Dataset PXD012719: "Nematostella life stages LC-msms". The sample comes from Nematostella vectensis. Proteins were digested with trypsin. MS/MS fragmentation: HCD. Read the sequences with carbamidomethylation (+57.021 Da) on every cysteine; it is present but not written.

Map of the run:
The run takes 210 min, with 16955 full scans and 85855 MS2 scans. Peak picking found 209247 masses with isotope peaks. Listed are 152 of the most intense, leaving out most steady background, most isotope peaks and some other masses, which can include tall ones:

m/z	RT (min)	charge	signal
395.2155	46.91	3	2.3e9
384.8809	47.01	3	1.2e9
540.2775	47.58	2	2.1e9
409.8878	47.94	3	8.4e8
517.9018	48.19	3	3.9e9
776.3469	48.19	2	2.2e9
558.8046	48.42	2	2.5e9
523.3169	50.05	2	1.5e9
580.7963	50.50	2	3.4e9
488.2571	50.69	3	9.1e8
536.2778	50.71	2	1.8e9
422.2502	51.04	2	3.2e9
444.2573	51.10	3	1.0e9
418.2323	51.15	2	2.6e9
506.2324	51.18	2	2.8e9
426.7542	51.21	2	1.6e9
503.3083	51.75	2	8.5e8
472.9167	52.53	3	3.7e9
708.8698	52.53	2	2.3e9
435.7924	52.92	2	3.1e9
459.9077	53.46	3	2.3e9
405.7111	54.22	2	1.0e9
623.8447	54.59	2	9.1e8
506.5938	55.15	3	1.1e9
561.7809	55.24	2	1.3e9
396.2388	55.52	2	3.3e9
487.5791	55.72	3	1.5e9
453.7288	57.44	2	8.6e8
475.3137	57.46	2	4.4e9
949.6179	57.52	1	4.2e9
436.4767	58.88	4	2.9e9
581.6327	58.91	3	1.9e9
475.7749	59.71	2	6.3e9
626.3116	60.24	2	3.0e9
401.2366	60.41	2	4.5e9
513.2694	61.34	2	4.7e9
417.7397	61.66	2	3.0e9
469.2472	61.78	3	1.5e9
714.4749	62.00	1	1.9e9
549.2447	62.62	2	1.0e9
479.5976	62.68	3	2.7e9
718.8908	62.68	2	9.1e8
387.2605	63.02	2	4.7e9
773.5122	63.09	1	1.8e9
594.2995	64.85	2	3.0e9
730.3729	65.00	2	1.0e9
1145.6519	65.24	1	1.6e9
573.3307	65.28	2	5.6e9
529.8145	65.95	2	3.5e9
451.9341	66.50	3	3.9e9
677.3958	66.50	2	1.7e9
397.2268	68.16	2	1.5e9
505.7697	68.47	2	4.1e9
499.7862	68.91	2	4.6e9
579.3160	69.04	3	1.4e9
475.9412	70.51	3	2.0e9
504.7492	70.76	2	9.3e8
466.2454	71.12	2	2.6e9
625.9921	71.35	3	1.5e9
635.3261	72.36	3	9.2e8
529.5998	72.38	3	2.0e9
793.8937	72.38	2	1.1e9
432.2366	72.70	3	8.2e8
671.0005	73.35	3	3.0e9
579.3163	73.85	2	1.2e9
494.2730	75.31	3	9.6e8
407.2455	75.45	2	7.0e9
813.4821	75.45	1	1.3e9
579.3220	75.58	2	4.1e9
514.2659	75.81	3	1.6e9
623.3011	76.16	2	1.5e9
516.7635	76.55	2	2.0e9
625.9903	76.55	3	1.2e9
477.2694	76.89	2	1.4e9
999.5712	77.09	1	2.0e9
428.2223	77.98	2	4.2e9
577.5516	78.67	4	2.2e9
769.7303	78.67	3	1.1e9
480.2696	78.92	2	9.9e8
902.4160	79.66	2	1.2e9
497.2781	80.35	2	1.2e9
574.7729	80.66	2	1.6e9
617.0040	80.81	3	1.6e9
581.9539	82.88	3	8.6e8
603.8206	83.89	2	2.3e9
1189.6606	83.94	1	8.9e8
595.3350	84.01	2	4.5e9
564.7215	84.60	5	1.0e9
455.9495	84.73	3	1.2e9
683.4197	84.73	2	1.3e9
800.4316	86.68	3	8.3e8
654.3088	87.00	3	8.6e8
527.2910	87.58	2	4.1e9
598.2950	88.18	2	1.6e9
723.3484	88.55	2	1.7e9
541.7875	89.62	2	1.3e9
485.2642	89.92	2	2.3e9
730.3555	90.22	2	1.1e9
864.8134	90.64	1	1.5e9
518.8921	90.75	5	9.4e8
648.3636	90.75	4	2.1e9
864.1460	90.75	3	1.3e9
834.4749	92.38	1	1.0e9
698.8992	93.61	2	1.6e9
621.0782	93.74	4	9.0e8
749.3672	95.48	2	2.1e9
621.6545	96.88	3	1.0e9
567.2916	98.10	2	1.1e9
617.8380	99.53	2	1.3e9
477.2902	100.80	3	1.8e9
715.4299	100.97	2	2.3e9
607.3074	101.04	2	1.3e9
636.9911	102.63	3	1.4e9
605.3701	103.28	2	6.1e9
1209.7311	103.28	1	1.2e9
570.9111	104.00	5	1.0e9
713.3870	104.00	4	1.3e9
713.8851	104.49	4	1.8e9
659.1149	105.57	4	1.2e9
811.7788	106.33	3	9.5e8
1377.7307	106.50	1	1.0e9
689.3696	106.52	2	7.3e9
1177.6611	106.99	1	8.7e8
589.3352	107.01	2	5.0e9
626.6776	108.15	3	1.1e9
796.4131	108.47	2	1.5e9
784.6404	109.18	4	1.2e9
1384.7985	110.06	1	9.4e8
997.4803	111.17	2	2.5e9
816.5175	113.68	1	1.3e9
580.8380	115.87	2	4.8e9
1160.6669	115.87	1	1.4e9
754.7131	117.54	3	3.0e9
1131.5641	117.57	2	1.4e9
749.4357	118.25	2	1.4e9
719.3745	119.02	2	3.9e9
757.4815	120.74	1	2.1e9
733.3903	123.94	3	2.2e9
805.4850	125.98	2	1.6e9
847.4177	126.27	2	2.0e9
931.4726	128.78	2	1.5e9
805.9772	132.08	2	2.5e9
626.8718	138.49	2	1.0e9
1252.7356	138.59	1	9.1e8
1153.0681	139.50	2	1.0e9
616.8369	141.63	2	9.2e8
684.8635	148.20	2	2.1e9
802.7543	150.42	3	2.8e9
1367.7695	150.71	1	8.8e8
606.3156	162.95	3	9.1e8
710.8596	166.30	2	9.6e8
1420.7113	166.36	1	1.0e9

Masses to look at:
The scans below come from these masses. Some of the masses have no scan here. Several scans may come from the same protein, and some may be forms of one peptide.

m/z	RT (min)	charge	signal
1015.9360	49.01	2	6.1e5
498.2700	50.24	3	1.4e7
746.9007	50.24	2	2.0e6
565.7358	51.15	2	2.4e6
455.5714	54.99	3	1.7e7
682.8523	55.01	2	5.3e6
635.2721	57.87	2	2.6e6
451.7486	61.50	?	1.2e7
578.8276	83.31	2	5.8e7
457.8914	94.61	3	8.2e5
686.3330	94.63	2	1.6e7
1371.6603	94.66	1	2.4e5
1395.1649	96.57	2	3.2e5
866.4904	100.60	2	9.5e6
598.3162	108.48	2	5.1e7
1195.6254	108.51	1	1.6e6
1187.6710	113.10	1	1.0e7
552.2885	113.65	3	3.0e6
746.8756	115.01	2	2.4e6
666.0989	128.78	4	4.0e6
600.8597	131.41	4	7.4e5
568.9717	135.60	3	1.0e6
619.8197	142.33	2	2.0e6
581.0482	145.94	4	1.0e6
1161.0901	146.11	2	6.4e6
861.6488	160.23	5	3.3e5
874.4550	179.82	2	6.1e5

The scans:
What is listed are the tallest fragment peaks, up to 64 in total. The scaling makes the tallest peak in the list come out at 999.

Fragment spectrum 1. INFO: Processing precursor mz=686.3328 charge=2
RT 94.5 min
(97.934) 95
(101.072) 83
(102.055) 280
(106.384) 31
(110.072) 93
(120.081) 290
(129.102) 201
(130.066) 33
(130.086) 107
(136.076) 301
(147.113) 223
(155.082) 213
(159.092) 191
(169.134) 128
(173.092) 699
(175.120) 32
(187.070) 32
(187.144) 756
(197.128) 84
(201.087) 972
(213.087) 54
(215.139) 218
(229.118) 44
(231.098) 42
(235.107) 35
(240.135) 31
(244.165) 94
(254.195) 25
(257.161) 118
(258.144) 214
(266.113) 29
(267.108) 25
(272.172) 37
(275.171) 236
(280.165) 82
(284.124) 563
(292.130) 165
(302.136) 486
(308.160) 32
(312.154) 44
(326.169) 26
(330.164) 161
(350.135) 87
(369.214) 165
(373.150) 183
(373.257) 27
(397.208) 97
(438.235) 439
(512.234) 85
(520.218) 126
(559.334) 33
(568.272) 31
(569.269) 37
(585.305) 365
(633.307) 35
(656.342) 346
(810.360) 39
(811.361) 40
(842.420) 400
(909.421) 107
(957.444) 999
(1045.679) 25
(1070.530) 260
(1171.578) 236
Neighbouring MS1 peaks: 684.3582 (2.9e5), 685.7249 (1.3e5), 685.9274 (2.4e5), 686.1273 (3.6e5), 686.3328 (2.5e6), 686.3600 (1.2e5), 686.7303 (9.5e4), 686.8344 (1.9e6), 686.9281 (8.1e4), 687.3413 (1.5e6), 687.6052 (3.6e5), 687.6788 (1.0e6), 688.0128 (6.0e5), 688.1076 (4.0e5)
Putative peptide: AETIDWAFYQK
Confidence: high
Runners-up: nothing close
Peak identities: 101.07 -> imm Q, 102.06 -> imm E, 120.08 -> imm F, 129.10 -> y1-H2O, 130.09 -> y1-NH3, 136.08 -> imm Y, 147.11 -> y1, 159.09 -> imm W, 173.09 -> a2, 187.14 -> int TI-CO, 197.13 -> int TI-H2O, 201.09 -> b2, 213.09 -> int ET-H2O, 215.14 -> int TI, 229.12 -> int ID, 231.10 -> int ET, 257.16 -> y2-H2O, 258.14 -> y2-NH3, 275.17 -> y2, 284.12 -> b3-H2O, 292.13 -> int YQ, 302.14 -> b3, 312.15 -> int TID-H2O, 330.16 -> int TID, 373.15 -> int DWA, 397.21 -> b4-H2O, 438.24 -> y3, 512.23 -> b5-H2O, 520.22 -> int DWAF, 568.27 -> y4-NH3, 585.31 -> y4, 656.34 -> y5, 842.42 -> y6, 957.44 -> y7, 1070.53 -> y8, 1171.58 -> y9

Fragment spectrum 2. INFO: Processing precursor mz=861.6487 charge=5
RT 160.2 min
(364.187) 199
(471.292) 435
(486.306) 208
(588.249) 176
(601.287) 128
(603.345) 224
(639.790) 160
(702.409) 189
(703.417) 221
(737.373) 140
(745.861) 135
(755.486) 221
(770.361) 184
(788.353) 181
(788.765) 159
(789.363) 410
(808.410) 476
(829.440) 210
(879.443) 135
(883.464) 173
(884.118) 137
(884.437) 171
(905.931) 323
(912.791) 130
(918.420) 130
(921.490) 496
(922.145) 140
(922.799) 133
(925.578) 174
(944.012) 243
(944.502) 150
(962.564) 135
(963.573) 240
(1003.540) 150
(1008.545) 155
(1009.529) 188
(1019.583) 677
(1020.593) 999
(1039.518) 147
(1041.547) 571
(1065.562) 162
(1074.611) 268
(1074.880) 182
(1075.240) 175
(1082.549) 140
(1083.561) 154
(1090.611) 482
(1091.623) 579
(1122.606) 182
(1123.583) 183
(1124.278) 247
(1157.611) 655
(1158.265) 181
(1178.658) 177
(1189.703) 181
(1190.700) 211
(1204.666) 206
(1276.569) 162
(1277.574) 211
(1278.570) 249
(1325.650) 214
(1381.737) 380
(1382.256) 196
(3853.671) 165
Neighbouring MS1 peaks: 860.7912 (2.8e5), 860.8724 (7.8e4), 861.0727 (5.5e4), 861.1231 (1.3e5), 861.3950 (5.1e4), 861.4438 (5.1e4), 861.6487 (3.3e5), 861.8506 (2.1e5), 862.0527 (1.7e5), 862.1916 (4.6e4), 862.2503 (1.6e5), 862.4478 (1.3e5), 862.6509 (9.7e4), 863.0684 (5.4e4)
Putative peptide: SYLAGDNLTFVDFVLYELLDQHRIFEPSLLDAHPNLK picked at isotope +1
Confidence: medium
Runners-up: SYLAGDN(deam)LTFVDFVLYELLDQHRIFEPSLLDAHPNLK (very low)
Peak identities for the first candidate: 364.19 -> b3, 471.29 -> y4, 883.46 -> y22³⁺, 918.42 -> b9-NH3, 944.01 -> y16²⁺, 1003.54 -> y9-NH3, 1020.59 -> y9, 1041.55 -> y26³⁺, 1065.56 -> y18²⁺, 1123.58 -> y28³⁺, 1178.66 -> y20²⁺, 1204.67 -> y11

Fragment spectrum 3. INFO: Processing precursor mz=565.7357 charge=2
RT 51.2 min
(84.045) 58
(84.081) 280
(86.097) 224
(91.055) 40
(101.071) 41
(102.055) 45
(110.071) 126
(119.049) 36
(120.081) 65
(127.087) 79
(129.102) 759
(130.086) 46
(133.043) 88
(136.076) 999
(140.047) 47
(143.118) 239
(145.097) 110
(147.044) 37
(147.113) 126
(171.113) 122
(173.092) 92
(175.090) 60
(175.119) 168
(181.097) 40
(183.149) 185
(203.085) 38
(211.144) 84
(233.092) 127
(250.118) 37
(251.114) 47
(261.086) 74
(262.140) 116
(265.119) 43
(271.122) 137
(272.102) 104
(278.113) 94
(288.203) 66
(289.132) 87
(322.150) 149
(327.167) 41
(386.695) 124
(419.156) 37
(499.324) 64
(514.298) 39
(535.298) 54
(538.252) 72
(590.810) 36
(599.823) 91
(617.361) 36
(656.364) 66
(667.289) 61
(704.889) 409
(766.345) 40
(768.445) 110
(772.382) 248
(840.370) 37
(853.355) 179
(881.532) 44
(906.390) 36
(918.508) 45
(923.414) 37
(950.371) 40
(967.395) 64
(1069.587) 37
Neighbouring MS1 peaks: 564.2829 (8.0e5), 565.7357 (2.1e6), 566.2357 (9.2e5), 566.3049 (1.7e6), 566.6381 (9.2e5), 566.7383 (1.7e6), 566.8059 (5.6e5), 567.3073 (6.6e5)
Putative peptide: YNGEEFEDK
Confidence: high
Runners-up: nothing close
Peak identities: 84.05 -> imm E-H2O, 84.08 -> imm K-NH3, 102.06 -> imm E, 120.08 -> imm F, 129.10 -> y1-H2O, 130.09 -> y1-NH3, 136.08 -> imm Y, 147.11 -> y1, 250.12 -> a2, 261.09 -> b2-NH3, 262.14 -> y2, 278.11 -> b2, 538.25 -> y4, 667.29 -> y5, 853.36 -> y7, 950.37 -> y8-NH3, 967.40 -> y8

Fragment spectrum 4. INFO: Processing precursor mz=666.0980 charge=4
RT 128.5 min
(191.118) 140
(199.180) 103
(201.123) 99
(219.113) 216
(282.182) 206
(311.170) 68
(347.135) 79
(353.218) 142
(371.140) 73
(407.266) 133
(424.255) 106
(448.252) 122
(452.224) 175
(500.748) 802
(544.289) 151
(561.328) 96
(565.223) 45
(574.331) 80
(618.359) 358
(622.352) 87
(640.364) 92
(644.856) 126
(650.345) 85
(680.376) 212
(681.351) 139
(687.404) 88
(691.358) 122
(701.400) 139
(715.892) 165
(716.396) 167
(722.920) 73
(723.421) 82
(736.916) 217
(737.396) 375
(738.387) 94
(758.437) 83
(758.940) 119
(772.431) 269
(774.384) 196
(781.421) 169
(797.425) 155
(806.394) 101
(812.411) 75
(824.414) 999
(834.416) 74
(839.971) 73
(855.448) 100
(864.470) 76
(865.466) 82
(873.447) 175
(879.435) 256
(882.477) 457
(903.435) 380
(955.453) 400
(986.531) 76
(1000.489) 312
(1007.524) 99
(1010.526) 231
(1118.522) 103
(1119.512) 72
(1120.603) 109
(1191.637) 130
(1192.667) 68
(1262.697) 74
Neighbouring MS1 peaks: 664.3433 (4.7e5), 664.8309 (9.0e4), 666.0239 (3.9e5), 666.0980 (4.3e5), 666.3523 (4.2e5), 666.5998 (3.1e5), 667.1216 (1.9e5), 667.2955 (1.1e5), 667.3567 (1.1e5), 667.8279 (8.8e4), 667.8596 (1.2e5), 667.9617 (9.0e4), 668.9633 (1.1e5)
Putative peptide: AFLDRFEKLPAIAAYMSSNEFIK
Confidence: high
Runners-up: nothing close
Peak identities: 191.12 -> a2, 219.11 -> b2, 282.18 -> int LPA, 353.22 -> int PAIA, 407.27 -> y3, 424.26 -> int PAIAA, 644.86 -> b11²⁺, 650.35 -> y5, 701.40 -> b12²⁺, 736.92 -> b13²⁺, 737.40 -> y6, 772.43 -> b14²⁺, 806.39 -> y7-H2O, 824.41 -> y7, 879.44 -> b7, 955.45 -> y8, 1007.52 -> b8, 1118.52 -> y9, 1120.60 -> b9

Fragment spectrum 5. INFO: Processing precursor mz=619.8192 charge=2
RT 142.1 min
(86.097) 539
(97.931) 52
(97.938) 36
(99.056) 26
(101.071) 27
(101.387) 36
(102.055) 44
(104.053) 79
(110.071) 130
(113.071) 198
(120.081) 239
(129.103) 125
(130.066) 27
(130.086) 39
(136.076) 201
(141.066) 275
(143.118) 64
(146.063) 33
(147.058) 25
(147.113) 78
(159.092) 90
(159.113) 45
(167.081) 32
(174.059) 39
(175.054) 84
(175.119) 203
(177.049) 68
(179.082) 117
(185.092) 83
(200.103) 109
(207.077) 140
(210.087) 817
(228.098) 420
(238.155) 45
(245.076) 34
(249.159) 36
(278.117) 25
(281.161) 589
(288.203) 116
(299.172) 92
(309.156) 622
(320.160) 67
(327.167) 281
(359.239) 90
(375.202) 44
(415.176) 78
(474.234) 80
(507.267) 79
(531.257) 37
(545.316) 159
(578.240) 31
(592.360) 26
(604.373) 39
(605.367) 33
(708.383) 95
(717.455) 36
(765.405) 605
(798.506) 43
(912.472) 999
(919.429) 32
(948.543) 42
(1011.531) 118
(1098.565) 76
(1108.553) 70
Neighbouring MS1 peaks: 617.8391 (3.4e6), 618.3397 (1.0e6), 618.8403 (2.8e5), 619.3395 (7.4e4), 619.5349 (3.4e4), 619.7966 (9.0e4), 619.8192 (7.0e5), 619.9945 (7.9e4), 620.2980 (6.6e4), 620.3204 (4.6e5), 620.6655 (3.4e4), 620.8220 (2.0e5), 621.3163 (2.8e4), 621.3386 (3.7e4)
Putative peptide: (carb)-PSVFGYWAIR
Confidence: fairly high
Runners-up: nothing close
Peak identities: 86.10 -> imm L/I, 113.07 -> a1, 120.08 -> imm F, 136.08 -> imm Y, 141.07 -> b1, 159.09 -> imm W, 175.12 -> y1, 200.10 -> a2, 210.09 -> b2-H2O, 228.10 -> b2, 288.20 -> y2, 299.17 -> a3, 309.16 -> b3-H2O, 327.17 -> b3, 359.24 -> y3, 474.23 -> b4, 531.26 -> b5, 545.32 -> y4, 708.38 -> y5, 765.41 -> y6, 912.47 -> y7, 1098.57 -> y9

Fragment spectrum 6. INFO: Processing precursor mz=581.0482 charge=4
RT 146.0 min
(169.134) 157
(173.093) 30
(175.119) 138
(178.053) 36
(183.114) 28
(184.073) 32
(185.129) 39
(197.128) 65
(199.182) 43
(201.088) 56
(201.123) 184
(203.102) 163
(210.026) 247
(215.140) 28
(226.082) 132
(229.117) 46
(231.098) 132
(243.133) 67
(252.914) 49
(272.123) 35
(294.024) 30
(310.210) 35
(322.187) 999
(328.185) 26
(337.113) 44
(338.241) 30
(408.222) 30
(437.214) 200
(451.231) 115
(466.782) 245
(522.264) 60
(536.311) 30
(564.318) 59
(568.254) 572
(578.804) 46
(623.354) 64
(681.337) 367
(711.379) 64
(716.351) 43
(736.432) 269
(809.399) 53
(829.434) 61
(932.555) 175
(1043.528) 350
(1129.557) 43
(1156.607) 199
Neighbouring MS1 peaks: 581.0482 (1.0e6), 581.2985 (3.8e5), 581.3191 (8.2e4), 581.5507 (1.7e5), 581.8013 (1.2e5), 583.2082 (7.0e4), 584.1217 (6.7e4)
Putative peptide: TEEEKVIVDILENQLMDFR
Confidence: high
Runners-up: nothing close
Peak identities: 175.12 -> y1, 201.12 -> int DI-CO, 203.10 -> a2, 215.14 -> int LE-CO, 229.12 -> int DI, 231.10 -> b2, 243.13 -> int LE, 322.19 -> y2, 328.19 -> int IVD, 437.21 -> y3, 522.26 -> b9²⁺, 568.25 -> y4, 578.80 -> b10²⁺, 681.34 -> y5, 716.35 -> b6, 809.40 -> y6, 829.43 -> b7, 1043.53 -> b9, 1156.61 -> b10

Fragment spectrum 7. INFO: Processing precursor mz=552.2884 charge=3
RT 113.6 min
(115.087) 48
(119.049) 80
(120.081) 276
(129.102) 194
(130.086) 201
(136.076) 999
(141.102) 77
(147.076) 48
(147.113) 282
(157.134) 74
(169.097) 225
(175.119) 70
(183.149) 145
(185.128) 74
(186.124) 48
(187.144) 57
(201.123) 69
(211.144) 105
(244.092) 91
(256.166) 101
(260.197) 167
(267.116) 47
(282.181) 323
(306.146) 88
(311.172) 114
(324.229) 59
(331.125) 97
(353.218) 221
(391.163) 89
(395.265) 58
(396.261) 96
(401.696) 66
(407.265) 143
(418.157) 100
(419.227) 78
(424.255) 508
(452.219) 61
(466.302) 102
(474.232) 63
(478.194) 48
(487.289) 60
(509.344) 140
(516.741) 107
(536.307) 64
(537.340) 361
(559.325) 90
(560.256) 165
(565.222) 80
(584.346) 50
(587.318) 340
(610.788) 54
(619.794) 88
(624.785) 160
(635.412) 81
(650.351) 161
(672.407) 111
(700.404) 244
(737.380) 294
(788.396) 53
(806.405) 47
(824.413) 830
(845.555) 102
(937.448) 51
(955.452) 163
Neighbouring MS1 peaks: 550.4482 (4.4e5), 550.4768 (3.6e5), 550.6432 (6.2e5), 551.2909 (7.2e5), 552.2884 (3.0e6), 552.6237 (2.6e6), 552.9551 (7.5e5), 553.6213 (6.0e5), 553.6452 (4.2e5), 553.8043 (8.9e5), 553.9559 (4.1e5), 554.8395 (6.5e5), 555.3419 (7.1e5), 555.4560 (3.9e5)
Relative to scan 4, the neutral mass is about 1006.52 Da lighter. Shared peaks include scan 4's y3, y5, y6, y7 and y8.
Putative peptide: LPAIAAYMSSNEFIK
Confidence: high
Runners-up: nothing close
Peak identities: 120.08 -> imm F, 129.10 -> y1-H2O, 130.09 -> y1-NH3, 136.08 -> imm Y, 141.10 -> int PA-CO, 147.11 -> y1, 157.13 -> int AI-CO, 169.10 -> int PA, 183.15 -> a2, 185.13 -> int AI, 211.14 -> b2, 244.09 -> int NE, 256.17 -> int AIA, 260.20 -> y2, 282.18 -> b3, 306.15 -> int AAY, 331.13 -> int SNE, 353.22 -> int PAIA, 391.16 -> int NEF, 395.27 -> b4, 407.27 -> y3, 418.16 -> int SSNE, 419.23 -> int IAAY, 424.26 -> int PAIAA, 466.30 -> b5, 478.19 -> int SNEF, 509.34 -> a6, 536.31 -> y4, 537.34 -> b6, 587.32 -> int PAIAAY, 650.35 -> y5, 672.41 -> a7, 700.40 -> b7, 737.38 -> y6, 806.41 -> y7-H2O, 824.41 -> y7, 937.45 -> y8-H2O, 955.45 -> y8

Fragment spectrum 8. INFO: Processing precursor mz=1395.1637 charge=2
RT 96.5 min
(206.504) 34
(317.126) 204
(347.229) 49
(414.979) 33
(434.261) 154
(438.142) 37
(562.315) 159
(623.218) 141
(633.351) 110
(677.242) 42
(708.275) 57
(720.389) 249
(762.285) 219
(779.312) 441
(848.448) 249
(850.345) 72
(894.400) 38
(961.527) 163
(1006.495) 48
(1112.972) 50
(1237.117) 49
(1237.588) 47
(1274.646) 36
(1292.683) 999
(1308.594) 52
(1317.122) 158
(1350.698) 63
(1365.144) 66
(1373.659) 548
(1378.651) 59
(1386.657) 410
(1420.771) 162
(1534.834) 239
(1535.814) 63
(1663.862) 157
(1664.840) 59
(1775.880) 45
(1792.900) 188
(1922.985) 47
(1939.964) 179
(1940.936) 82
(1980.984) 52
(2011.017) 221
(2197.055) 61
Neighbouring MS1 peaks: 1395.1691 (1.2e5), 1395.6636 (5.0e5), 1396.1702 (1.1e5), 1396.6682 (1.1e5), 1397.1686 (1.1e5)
Putative peptide: (carb)-LCYNNAAFEENKPAYIQSAQSSIK
Confidence: fairly high
Runners-up: nothing close
Peak identities: 317.13 -> b2, 347.23 -> y3, 434.26 -> y4, 438.14 -> int CYN, 562.32 -> y5, 633.35 -> y6, 708.28 -> b5, 720.39 -> y7, 762.29 -> b6-NH3, 779.31 -> b6, 848.45 -> y8, 850.35 -> b7, 961.53 -> y9, 1237.12 -> y22²⁺, 1292.68 -> y12, 1308.59 -> y23-NH3²⁺, 1317.12 -> y23²⁺, 1386.66 -> parent-NH3²⁺, 1420.77 -> y13, 1534.83 -> y14, 1663.86 -> y15, 1775.88 -> y16-NH3, 1792.90 -> y16, 1922.99 -> y17-NH3, 1939.96 -> y17, 2011.02 -> y18

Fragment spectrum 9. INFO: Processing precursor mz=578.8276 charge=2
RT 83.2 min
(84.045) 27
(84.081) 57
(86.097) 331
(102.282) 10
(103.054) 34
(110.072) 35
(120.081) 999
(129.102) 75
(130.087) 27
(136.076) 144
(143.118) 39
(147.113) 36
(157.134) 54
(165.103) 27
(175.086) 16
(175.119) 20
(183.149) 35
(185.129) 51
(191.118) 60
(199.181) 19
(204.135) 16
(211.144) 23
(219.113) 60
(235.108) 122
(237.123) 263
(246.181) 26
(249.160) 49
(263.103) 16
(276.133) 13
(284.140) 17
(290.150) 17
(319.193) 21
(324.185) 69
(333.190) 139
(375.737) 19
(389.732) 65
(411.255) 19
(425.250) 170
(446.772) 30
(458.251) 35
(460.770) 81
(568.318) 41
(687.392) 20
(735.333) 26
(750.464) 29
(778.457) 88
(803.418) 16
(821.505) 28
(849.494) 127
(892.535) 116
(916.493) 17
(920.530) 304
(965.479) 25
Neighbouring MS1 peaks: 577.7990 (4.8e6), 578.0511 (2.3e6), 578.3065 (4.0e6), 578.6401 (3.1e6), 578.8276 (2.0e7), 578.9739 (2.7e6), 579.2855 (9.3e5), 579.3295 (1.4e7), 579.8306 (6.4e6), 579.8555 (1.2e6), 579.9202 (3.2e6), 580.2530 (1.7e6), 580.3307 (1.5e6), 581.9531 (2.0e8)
Putative peptide: RPINSPIAAFA
Confidence: high
Runners-up: nothing close
Peak identities: 86.10 -> imm L/I, 120.08 -> imm F, 157.13 -> int IA-CO, 183.15 -> int PI-CO, 185.13 -> int IA, 211.14 -> int PI, 219.11 -> y2-H2O, 237.12 -> y2, 290.15 -> y3-H2O, 324.19 -> b6-H2O²⁺, 333.19 -> b6²⁺, 389.73 -> b7²⁺, 425.25 -> b8²⁺, 460.77 -> b9²⁺, 568.32 -> b5, 750.46 -> a7, 778.46 -> b7, 849.49 -> b8, 892.54 -> a9, 920.53 -> b9

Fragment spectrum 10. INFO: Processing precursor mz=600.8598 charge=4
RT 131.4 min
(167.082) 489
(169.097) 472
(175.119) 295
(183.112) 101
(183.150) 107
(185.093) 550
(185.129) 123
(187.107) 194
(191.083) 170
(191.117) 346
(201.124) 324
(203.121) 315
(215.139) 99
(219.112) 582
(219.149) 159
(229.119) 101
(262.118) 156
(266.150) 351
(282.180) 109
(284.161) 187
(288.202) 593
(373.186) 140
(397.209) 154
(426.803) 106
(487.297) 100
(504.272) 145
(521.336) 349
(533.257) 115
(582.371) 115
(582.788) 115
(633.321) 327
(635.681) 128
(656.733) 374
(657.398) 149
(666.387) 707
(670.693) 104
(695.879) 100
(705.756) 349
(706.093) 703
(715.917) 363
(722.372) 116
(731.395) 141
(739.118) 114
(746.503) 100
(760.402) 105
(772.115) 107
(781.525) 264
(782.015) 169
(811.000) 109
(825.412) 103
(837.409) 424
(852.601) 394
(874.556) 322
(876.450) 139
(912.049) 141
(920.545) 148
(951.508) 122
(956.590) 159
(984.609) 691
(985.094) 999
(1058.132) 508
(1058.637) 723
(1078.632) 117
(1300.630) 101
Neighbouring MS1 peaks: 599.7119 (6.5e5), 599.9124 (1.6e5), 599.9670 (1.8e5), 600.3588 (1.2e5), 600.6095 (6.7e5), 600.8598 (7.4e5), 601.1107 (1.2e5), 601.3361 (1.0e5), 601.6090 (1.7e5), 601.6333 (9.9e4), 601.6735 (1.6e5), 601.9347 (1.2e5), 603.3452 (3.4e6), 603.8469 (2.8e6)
Putative peptide: PSVFGYWAIRGLAQPIRLLLK picked at isotope +2
Confidence: fairly high
Runners-up: nothing close
Peak identities: 167.08 -> b2-H2O, 185.09 -> b2, 266.15 -> b3-H2O, 284.16 -> b3, 426.80 -> y7²⁺, 656.73 -> y17³⁺, 705.76 -> y18³⁺, 706.09 -> y18³⁺ isotope, 781.53 -> y14²⁺, 837.41 -> b7, 852.60 -> y7, 874.56 -> y15²⁺, 984.61 -> y17²⁺, 1058.13 -> y18²⁺, 1058.64 -> y18²⁺ isotope

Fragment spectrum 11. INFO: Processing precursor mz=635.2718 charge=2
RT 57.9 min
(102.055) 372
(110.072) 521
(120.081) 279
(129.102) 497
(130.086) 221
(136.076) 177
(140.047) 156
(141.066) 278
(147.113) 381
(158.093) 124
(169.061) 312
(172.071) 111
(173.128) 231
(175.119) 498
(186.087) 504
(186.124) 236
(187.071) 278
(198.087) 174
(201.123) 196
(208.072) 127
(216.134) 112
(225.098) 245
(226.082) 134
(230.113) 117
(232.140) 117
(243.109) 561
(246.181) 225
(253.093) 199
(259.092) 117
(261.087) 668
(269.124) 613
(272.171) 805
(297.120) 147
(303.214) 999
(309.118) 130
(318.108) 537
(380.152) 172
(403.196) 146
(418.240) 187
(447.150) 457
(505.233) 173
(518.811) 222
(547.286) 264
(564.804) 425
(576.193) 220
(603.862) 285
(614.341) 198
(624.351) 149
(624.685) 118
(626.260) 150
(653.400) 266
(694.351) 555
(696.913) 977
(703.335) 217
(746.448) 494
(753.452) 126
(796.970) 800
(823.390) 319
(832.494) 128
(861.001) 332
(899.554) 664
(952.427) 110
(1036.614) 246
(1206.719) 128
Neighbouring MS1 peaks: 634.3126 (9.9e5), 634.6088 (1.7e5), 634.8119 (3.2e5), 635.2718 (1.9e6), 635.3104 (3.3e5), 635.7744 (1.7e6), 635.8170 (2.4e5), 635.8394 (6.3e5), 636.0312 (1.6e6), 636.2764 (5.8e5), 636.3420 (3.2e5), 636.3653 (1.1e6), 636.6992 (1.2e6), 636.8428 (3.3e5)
Putative peptide: YN(-nh3)GEEFEDKR
Confidence: medium
Runners-up: nothing close
Peak identities: 102.06 -> imm E, 120.08 -> imm F, 136.08 -> imm Y, 158.09 -> y1-NH3, 175.12 -> y1, 261.09 -> b2, 303.21 -> y2, 318.11 -> b3, 403.20 -> y6-H2O²⁺, 418.24 -> y3, 447.15 -> b4, 505.23 -> y8²⁺, 547.29 -> y4, 576.19 -> b5, 626.26 -> parent-H2O²⁺, 694.35 -> y5, 823.39 -> y6, 952.43 -> y7

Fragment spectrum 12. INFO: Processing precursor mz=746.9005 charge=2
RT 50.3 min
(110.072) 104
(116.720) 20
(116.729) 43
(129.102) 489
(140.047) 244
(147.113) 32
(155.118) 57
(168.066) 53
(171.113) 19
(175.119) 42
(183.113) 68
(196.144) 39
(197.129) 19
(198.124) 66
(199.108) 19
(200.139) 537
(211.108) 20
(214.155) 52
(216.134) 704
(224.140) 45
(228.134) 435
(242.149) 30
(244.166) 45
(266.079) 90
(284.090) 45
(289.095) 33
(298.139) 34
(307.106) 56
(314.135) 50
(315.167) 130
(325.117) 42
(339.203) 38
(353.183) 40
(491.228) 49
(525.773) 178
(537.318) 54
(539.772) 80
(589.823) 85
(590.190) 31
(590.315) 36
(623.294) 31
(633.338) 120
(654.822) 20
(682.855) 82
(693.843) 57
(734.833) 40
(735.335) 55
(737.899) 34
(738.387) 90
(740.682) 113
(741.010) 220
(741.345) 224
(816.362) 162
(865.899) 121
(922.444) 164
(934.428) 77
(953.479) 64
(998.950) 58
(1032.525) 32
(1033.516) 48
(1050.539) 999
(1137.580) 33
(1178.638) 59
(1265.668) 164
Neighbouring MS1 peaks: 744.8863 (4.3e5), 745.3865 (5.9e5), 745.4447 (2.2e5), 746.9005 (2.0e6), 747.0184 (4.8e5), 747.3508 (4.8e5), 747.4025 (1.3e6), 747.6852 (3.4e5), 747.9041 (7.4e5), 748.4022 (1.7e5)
Putative peptide: NISKPGMVESFRK
Confidence: high
Runners-up: nothing close
Peak identities: 129.10 -> y1-H2O, 147.11 -> y1, 198.12 -> int SK-H2O, 200.14 -> a2, 211.11 -> b2-NH3, 216.13 -> int SK, 228.13 -> b2, 298.14 -> b3-NH3, 315.17 -> b3, 525.77 -> y9²⁺, 537.32 -> y4, 589.82 -> y10²⁺, 633.34 -> y11²⁺, 737.90 -> parent-H2O²⁺, 738.39 -> parent-NH3²⁺, 953.48 -> y8, 1032.53 -> y9-H2O, 1033.52 -> y9-NH3, 1050.54 -> y9, 1178.64 -> y10, 1265.67 -> y11

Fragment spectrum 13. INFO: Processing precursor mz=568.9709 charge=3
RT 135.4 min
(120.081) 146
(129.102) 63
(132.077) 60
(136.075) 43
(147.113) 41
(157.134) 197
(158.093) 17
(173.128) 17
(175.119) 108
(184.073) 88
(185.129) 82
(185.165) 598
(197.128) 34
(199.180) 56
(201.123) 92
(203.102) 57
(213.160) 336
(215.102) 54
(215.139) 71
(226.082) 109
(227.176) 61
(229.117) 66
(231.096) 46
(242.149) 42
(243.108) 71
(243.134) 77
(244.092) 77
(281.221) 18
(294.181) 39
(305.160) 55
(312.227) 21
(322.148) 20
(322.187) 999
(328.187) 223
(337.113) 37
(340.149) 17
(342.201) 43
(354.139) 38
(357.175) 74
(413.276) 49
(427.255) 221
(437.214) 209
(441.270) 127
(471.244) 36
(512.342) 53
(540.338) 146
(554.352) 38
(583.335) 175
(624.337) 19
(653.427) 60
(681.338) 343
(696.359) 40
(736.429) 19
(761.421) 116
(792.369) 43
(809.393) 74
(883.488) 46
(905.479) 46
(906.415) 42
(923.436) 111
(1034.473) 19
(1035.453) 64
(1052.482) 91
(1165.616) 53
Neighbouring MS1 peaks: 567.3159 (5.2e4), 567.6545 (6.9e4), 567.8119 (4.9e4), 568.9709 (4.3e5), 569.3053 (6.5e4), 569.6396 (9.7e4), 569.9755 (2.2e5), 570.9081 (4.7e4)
Against scan 6, this peptide measures about 616.27 Da lighter. Shared peaks include that scan's y1, y2, y3, y5 and y6. Shifted by that mass: scan 6's b7 to 213.16 (b2 here), b9 to 427.26 (b4 here), b10 to 540.34 (b5 here).
Putative peptide: VIVDILENQLMDFR
Confidence: high
Runners-up: nothing close
Peak identities: 120.08 -> imm F, 158.09 -> y1-NH3, 175.12 -> y1, 185.17 -> a2, 199.18 -> int IL-CO, 201.12 -> int DI-CO, 213.16 -> b2, 215.10 -> int VD, 215.14 -> int LE-CO, 226.08 -> int EN-H2O, 227.18 -> int IL, 229.12 -> int DI, 242.15 -> int QL, 243.11 -> int NQ, 243.13 -> int LE, 244.09 -> int EN, 305.16 -> y2-NH3, 312.23 -> b3, 322.19 -> y2, 328.19 -> int IVD, 342.20 -> int DIL, 357.18 -> int LEN, 427.26 -> b4, 437.21 -> y3, 441.27 -> int IVDI, 471.24 -> int DILE, 512.34 -> a5, 540.34 -> b5, 653.43 -> b6, 681.34 -> y5, 792.37 -> y6-NH3, 809.39 -> y6, 906.42 -> y7-NH3, 923.44 -> y7, 1034.47 -> y8-H2O, 1035.45 -> y8-NH3, 1052.48 -> y8

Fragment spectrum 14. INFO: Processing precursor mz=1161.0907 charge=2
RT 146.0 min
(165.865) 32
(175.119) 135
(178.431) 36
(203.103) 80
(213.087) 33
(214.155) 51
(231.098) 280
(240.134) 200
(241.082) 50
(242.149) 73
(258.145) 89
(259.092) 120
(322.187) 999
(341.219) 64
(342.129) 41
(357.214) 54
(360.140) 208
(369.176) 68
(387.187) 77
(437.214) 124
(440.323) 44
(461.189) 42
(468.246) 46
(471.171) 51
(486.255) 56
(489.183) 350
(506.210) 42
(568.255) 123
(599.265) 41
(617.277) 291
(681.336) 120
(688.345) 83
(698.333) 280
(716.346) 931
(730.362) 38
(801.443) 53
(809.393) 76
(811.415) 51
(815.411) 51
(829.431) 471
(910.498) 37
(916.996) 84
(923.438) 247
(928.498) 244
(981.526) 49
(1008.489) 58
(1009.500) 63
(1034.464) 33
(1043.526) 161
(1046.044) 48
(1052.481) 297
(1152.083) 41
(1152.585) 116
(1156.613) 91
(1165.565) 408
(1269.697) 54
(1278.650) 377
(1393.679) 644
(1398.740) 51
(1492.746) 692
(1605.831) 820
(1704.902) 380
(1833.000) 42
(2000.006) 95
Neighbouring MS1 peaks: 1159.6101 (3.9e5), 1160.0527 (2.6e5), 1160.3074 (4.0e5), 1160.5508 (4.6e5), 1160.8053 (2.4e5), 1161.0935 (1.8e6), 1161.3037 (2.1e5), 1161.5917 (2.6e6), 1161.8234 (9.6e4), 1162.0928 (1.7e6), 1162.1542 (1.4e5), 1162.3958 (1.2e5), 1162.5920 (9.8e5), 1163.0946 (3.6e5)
Same neutral mass as scan 6, at another charge and at about the same time. Shared peaks include scan 6's b9, b10, y1, y2, y3, y4, y5 and y6.
Putative peptide: TEEEKVIVDILENQLMDFR
Confidence: high
Runners-up: nothing close
Peak identities: 175.12 -> y1, 203.10 -> a2, 213.09 -> b2-H2O, 214.16 -> int QL-CO, 231.10 -> b2, 240.13 -> int EK-H2O, 241.08 -> int EE-H2O, 242.15 -> int QL, 258.15 -> int EK, 259.09 -> int EE, 322.19 -> y2, 342.13 -> b3-H2O, 357.21 -> int EKV, 360.14 -> b3, 369.18 -> int EEK-H2O, 387.19 -> int EEK, 437.21 -> y3, 440.32 -> int KVIV, 461.19 -> a4, 471.17 -> b4-H2O, 486.26 -> int EEKV, 489.18 -> b4, 568.26 -> y4, 599.27 -> b5-H2O, 617.28 -> b5, 681.34 -> y5, 698.33 -> b6-H2O, 716.35 -> b6, 809.39 -> y6, 811.42 -> b7-H2O, 829.43 -> b7, 917.00 -> y15²⁺, 923.44 -> y7, 928.50 -> b8, 981.53 -> y16²⁺, 1034.46 -> y8-H2O, 1043.53 -> b9, 1046.04 -> y17²⁺, 1052.48 -> y8, 1152.08 -> parent-H2O²⁺, 1152.59 -> parent-NH3²⁺, 1156.61 -> b10, 1165.57 -> y9, 1269.70 -> b11, 1278.65 -> y10, 1393.68 -> y11, 1398.74 -> b12, 1492.75 -> y12, 1605.83 -> y13, 1704.90 -> y14, 1833.00 -> y15, 2000.01 -> b17

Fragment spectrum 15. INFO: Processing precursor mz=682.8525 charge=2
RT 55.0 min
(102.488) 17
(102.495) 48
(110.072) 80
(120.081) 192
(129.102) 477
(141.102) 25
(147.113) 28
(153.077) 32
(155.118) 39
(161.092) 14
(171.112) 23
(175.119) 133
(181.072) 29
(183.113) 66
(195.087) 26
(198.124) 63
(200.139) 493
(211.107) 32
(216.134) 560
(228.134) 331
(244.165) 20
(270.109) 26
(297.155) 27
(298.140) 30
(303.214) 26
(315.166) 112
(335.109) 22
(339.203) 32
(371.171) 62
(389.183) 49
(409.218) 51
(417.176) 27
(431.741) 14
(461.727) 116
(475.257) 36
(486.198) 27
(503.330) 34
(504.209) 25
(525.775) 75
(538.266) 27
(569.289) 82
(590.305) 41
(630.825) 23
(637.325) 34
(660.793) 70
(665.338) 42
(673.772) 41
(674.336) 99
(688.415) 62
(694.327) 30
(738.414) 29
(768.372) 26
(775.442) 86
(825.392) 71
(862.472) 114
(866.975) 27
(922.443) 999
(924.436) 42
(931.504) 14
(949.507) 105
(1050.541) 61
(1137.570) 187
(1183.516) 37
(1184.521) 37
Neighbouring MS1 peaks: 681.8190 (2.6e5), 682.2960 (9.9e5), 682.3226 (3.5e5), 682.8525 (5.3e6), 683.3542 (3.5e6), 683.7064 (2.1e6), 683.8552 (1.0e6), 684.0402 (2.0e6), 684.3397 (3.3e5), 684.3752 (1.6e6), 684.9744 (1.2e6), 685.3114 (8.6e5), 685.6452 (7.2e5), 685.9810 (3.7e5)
Relative to scan 12, this peptide measures about 128.10 Da lighter. Recurring here: that scan's b2 and b3. Moved by the same mass, divided by the ion's charge: scan 12's y4 to 409.22 (y3 here), y8 to 825.39 (y7 here), y9 to 922.44 (y8 here), y9²⁺ to 461.73 (y8²⁺ here), y10 to 1050.54 (y9 here).
Putative peptide: NISKPGMVESFR
Confidence: high
Runners-up: nothing close
Peak identities: 120.08 -> imm F, 175.12 -> y1, 198.12 -> int SK-H2O, 200.14 -> a2, 211.11 -> b2-NH3, 216.13 -> int SK, 228.13 -> b2, 297.16 -> b3-H2O, 298.14 -> b3-NH3, 315.17 -> b3, 409.22 -> y3, 461.73 -> y8²⁺, 525.78 -> y9²⁺, 538.27 -> y4, 569.29 -> y10²⁺, 637.33 -> y5, 674.34 -> parent-NH3²⁺, 768.37 -> y6, 825.39 -> y7, 922.44 -> y8, 1050.54 -> y9, 1137.57 -> y10

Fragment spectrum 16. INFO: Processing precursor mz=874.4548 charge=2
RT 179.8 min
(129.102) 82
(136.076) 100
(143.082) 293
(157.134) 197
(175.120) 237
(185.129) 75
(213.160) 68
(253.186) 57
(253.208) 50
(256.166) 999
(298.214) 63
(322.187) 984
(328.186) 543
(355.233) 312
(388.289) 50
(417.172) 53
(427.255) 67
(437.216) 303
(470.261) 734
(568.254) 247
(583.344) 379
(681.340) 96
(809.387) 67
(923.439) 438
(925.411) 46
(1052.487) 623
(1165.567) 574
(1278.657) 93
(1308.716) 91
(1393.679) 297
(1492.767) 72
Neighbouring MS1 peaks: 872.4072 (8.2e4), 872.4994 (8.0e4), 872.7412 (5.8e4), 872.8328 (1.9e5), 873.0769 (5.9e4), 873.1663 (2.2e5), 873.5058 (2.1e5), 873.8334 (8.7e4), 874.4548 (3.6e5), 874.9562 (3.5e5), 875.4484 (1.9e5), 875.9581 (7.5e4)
Against scan 13, the neutral mass is about 43.00 Da heavier. Recurring here: scan 13's y1, y2, y3, y5, y6, y7 and y8. Moved by the same mass: scan 13's b2 to 256.17, b3 to 355.23, b4 to 470.26, b5 to 583.34.
Putative peptide: (carb)-VIVDILENQLMDFR
Confidence: fairly high
Runners-up: nothing close
Peak identities: 143.08 -> b1, 175.12 -> y1, 213.16 -> int IV, 256.17 -> b2, 322.19 -> y2, 328.19 -> int IVD, 355.23 -> b3, 437.22 -> y3, 470.26 -> b4, 568.25 -> y4, 583.34 -> b5, 681.34 -> y5, 809.39 -> y6, 923.44 -> y7, 1052.49 -> y8, 1165.57 -> y9, 1278.66 -> y10, 1393.68 -> y11, 1492.77 -> y12

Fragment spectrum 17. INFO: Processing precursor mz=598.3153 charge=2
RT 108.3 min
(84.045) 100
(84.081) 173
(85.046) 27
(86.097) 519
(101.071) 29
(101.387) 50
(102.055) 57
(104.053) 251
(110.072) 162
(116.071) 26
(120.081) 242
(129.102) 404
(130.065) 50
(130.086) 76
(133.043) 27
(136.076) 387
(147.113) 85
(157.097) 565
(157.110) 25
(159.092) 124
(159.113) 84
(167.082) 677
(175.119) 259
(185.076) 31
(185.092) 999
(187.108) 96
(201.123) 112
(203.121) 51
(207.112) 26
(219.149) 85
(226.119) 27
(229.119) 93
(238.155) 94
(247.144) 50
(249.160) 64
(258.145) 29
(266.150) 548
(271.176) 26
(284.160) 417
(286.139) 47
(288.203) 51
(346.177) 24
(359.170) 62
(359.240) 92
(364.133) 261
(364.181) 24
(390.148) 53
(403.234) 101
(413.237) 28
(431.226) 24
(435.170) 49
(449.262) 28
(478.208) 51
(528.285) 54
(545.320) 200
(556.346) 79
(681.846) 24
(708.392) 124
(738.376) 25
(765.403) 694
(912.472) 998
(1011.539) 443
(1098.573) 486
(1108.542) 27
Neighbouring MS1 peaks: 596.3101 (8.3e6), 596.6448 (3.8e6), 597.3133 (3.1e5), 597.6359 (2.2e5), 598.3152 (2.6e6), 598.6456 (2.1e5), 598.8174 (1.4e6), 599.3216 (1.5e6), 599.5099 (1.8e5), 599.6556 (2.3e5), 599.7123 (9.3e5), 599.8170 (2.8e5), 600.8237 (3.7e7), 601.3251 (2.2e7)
Relative to scan 5, this peptide measures about 43.01 Da lighter. The peaks in common include scan 5's y1, y2, y3, y4, y6, y7 and y9. Shifted by that mass: that scan's b2 to 185.09, b3 to 284.16, b4 to 431.23.
Putative peptide: PSVFGYWAIR
Confidence: high
Runners-up: nothing close
Peak identities: 86.10 -> imm L/I, 120.08 -> imm F, 136.08 -> imm Y, 157.10 -> a2, 157.11 -> y1-H2O, 159.09 -> imm W, 159.11 -> int SV-CO, 167.08 -> b2-H2O, 175.12 -> y1, 185.09 -> b2, 187.11 -> int SV, 219.15 -> int VF-CO, 247.14 -> int VF, 266.15 -> b3-H2O, 271.18 -> y2-NH3, 284.16 -> b3, 288.20 -> y2, 359.24 -> y3, 403.23 -> a4, 431.23 -> b4, 478.21 -> int GYWA, 545.32 -> y4, 765.40 -> y6, 912.47 -> y7, 1011.54 -> y8, 1098.57 -> y9

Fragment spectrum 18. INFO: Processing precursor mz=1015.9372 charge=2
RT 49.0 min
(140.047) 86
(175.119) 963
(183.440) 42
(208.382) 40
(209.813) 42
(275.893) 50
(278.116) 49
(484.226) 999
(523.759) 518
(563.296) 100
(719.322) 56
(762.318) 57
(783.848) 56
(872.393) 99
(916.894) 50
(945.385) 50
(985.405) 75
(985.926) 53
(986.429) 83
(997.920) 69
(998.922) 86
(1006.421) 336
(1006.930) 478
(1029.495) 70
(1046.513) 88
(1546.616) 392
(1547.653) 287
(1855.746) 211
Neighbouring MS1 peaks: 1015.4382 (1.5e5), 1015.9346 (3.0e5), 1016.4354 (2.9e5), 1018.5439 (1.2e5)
Putative peptide: YNGEEFEDKRYDGHDR picked at isotope +1
Confidence: fairly high
Runners-up: nothing close
Peak identities: 175.12 -> y1, 278.12 -> b2, 484.23 -> y4, 523.76 -> y8²⁺, 563.30 -> int DKRY, 719.32 -> y11²⁺, 762.32 -> y6, 783.85 -> y12²⁺, 1006.42 -> parent-H2O²⁺, 1006.93 -> parent-NH3²⁺, 1029.50 -> y8-NH3, 1046.51 -> y8, 1855.75 -> b15

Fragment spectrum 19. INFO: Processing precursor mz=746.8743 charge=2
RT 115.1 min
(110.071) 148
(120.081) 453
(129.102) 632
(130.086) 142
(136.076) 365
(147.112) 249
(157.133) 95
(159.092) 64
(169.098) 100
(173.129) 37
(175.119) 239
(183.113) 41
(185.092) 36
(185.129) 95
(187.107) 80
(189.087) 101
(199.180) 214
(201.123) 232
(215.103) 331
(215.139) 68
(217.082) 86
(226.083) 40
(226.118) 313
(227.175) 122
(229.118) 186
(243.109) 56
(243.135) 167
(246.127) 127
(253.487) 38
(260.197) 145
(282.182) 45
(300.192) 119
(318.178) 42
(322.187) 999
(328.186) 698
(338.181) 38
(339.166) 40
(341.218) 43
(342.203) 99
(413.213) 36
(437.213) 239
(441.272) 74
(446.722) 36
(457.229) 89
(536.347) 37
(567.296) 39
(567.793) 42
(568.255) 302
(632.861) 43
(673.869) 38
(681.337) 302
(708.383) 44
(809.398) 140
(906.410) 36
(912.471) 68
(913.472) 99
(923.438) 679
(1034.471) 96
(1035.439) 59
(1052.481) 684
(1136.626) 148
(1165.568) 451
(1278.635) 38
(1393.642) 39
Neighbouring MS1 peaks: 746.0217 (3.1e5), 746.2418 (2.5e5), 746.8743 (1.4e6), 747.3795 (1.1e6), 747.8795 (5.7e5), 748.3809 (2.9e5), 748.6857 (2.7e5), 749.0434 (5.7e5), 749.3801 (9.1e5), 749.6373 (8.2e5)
Against scan 13, the neutral mass is about 212.16 Da lighter. The peaks in common include that scan's y1, y2, y3, y5, y6, y7 and y8. Moved by the same mass: that scan's b4 to 215.10 (b2 here), b5 to 328.19 (b3 here), b6 to 441.27 (b4 here).
Putative peptide: VDILENQLMDFR
Confidence: high
Runners-up: nothing close
Peak identities: 120.08 -> imm F, 175.12 -> y1, 187.11 -> a2, 199.18 -> int IL-CO, 201.12 -> int DI-CO, 215.10 -> b2, 215.14 -> int LE-CO, 227.18 -> int IL, 229.12 -> int DI, 243.11 -> int NQ, 243.14 -> int LE, 300.19 -> a3, 322.19 -> y2, 328.19 -> b3, 342.20 -> int DIL, 437.21 -> y3, 441.27 -> b4, 568.26 -> y4, 681.34 -> y5, 809.40 -> y6, 906.41 -> y7-NH3, 923.44 -> y7, 1034.47 -> y8-H2O, 1052.48 -> y8, 1165.57 -> y9

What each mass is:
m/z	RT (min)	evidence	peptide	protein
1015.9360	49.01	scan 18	YNGEEFEDKRYDGHDR picked at isotope +1	glutathione transferase (A7S183)
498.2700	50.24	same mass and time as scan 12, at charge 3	NISKPGMVESFRK	ATP synthase subunit d, mitochondrial (A7SNG9)
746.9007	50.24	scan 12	NISKPGMVESFRK	ATP synthase subunit d, mitochondrial (A7SNG9)
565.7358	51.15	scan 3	YNGEEFEDK	glutathione transferase (A7S183)
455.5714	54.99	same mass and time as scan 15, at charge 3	NISKPGMVESFR	ATP synthase subunit d, mitochondrial (A7SNG9)
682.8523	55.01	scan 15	NISKPGMVESFR	ATP synthase subunit d, mitochondrial (A7SNG9)
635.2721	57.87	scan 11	YN(-nh3)GEEFEDKR (uncertain)	glutathione transferase (A7S183), if the peptide is right
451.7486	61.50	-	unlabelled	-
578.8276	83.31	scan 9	RPINSPIAAFA	glutathione transferase (A7S183)
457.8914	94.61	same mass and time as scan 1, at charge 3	AETIDWAFYQK	ATP synthase subunit d, mitochondrial (A7SNG9)
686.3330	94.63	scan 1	AETIDWAFYQK	ATP synthase subunit d, mitochondrial (A7SNG9)
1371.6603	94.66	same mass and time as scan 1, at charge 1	AETIDWAFYQK	ATP synthase subunit d, mitochondrial (A7SNG9)
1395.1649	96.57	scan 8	(carb)-LCYNNAAFEENKPAYIQSAQSSIK	glutathione transferase (A7S183)
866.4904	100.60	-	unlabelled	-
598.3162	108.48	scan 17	PSVFGYWAIR	glutathione transferase (A7S183)
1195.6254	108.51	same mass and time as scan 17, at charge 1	PSVFGYWAIR	glutathione transferase (A7S183)
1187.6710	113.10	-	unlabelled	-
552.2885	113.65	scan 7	LPAIAAYMSSNEFIK	glutathione transferase (A7S183)
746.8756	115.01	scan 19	VDILENQLMDFR	glutathione transferase (A7S183)
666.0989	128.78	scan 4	AFLDRFEKLPAIAAYMSSNEFIK	glutathione transferase (A7S183)
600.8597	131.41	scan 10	PSVFGYWAIRGLAQPIRLLLK picked at isotope +2	glutathione transferase (A7S183)
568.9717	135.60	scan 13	VIVDILENQLMDFR	glutathione transferase (A7S183)
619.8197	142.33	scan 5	(carb)-PSVFGYWAIR	glutathione transferase (A7S183)
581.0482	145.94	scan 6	TEEEKVIVDILENQLMDFR	glutathione transferase (A7S183)
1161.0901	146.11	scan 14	TEEEKVIVDILENQLMDFR	glutathione transferase (A7S183)
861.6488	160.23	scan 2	SYLAGDNLTFVDFVLYELLDQHRIFEPSLLDAHPNLK picked at isotope +1 (uncertain)	glutathione transferase (A7S183)
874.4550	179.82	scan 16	(carb)-VIVDILENQLMDFR	glutathione transferase (A7S183)

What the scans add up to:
- Scans 1, 12 and 15: 3 peptides of ATP synthase subunit d, mitochondrial (NEMVEDRAFT_v1g191692, A7SNG9). These scans cover residues 49-72 of its 157 residues.
- Scans 2, 3, 4, 5, 6, 7, 8, 9, 10, 13, 14, 16, 17, 18 and 19: 12 peptides of glutathione transferase (NEMVEDRAFT_v1g184426, A7S183). These scans cover residues 2-38, 88-106, 112-135 and 145-215 of its 215 residues. Scan 11 may belong here too.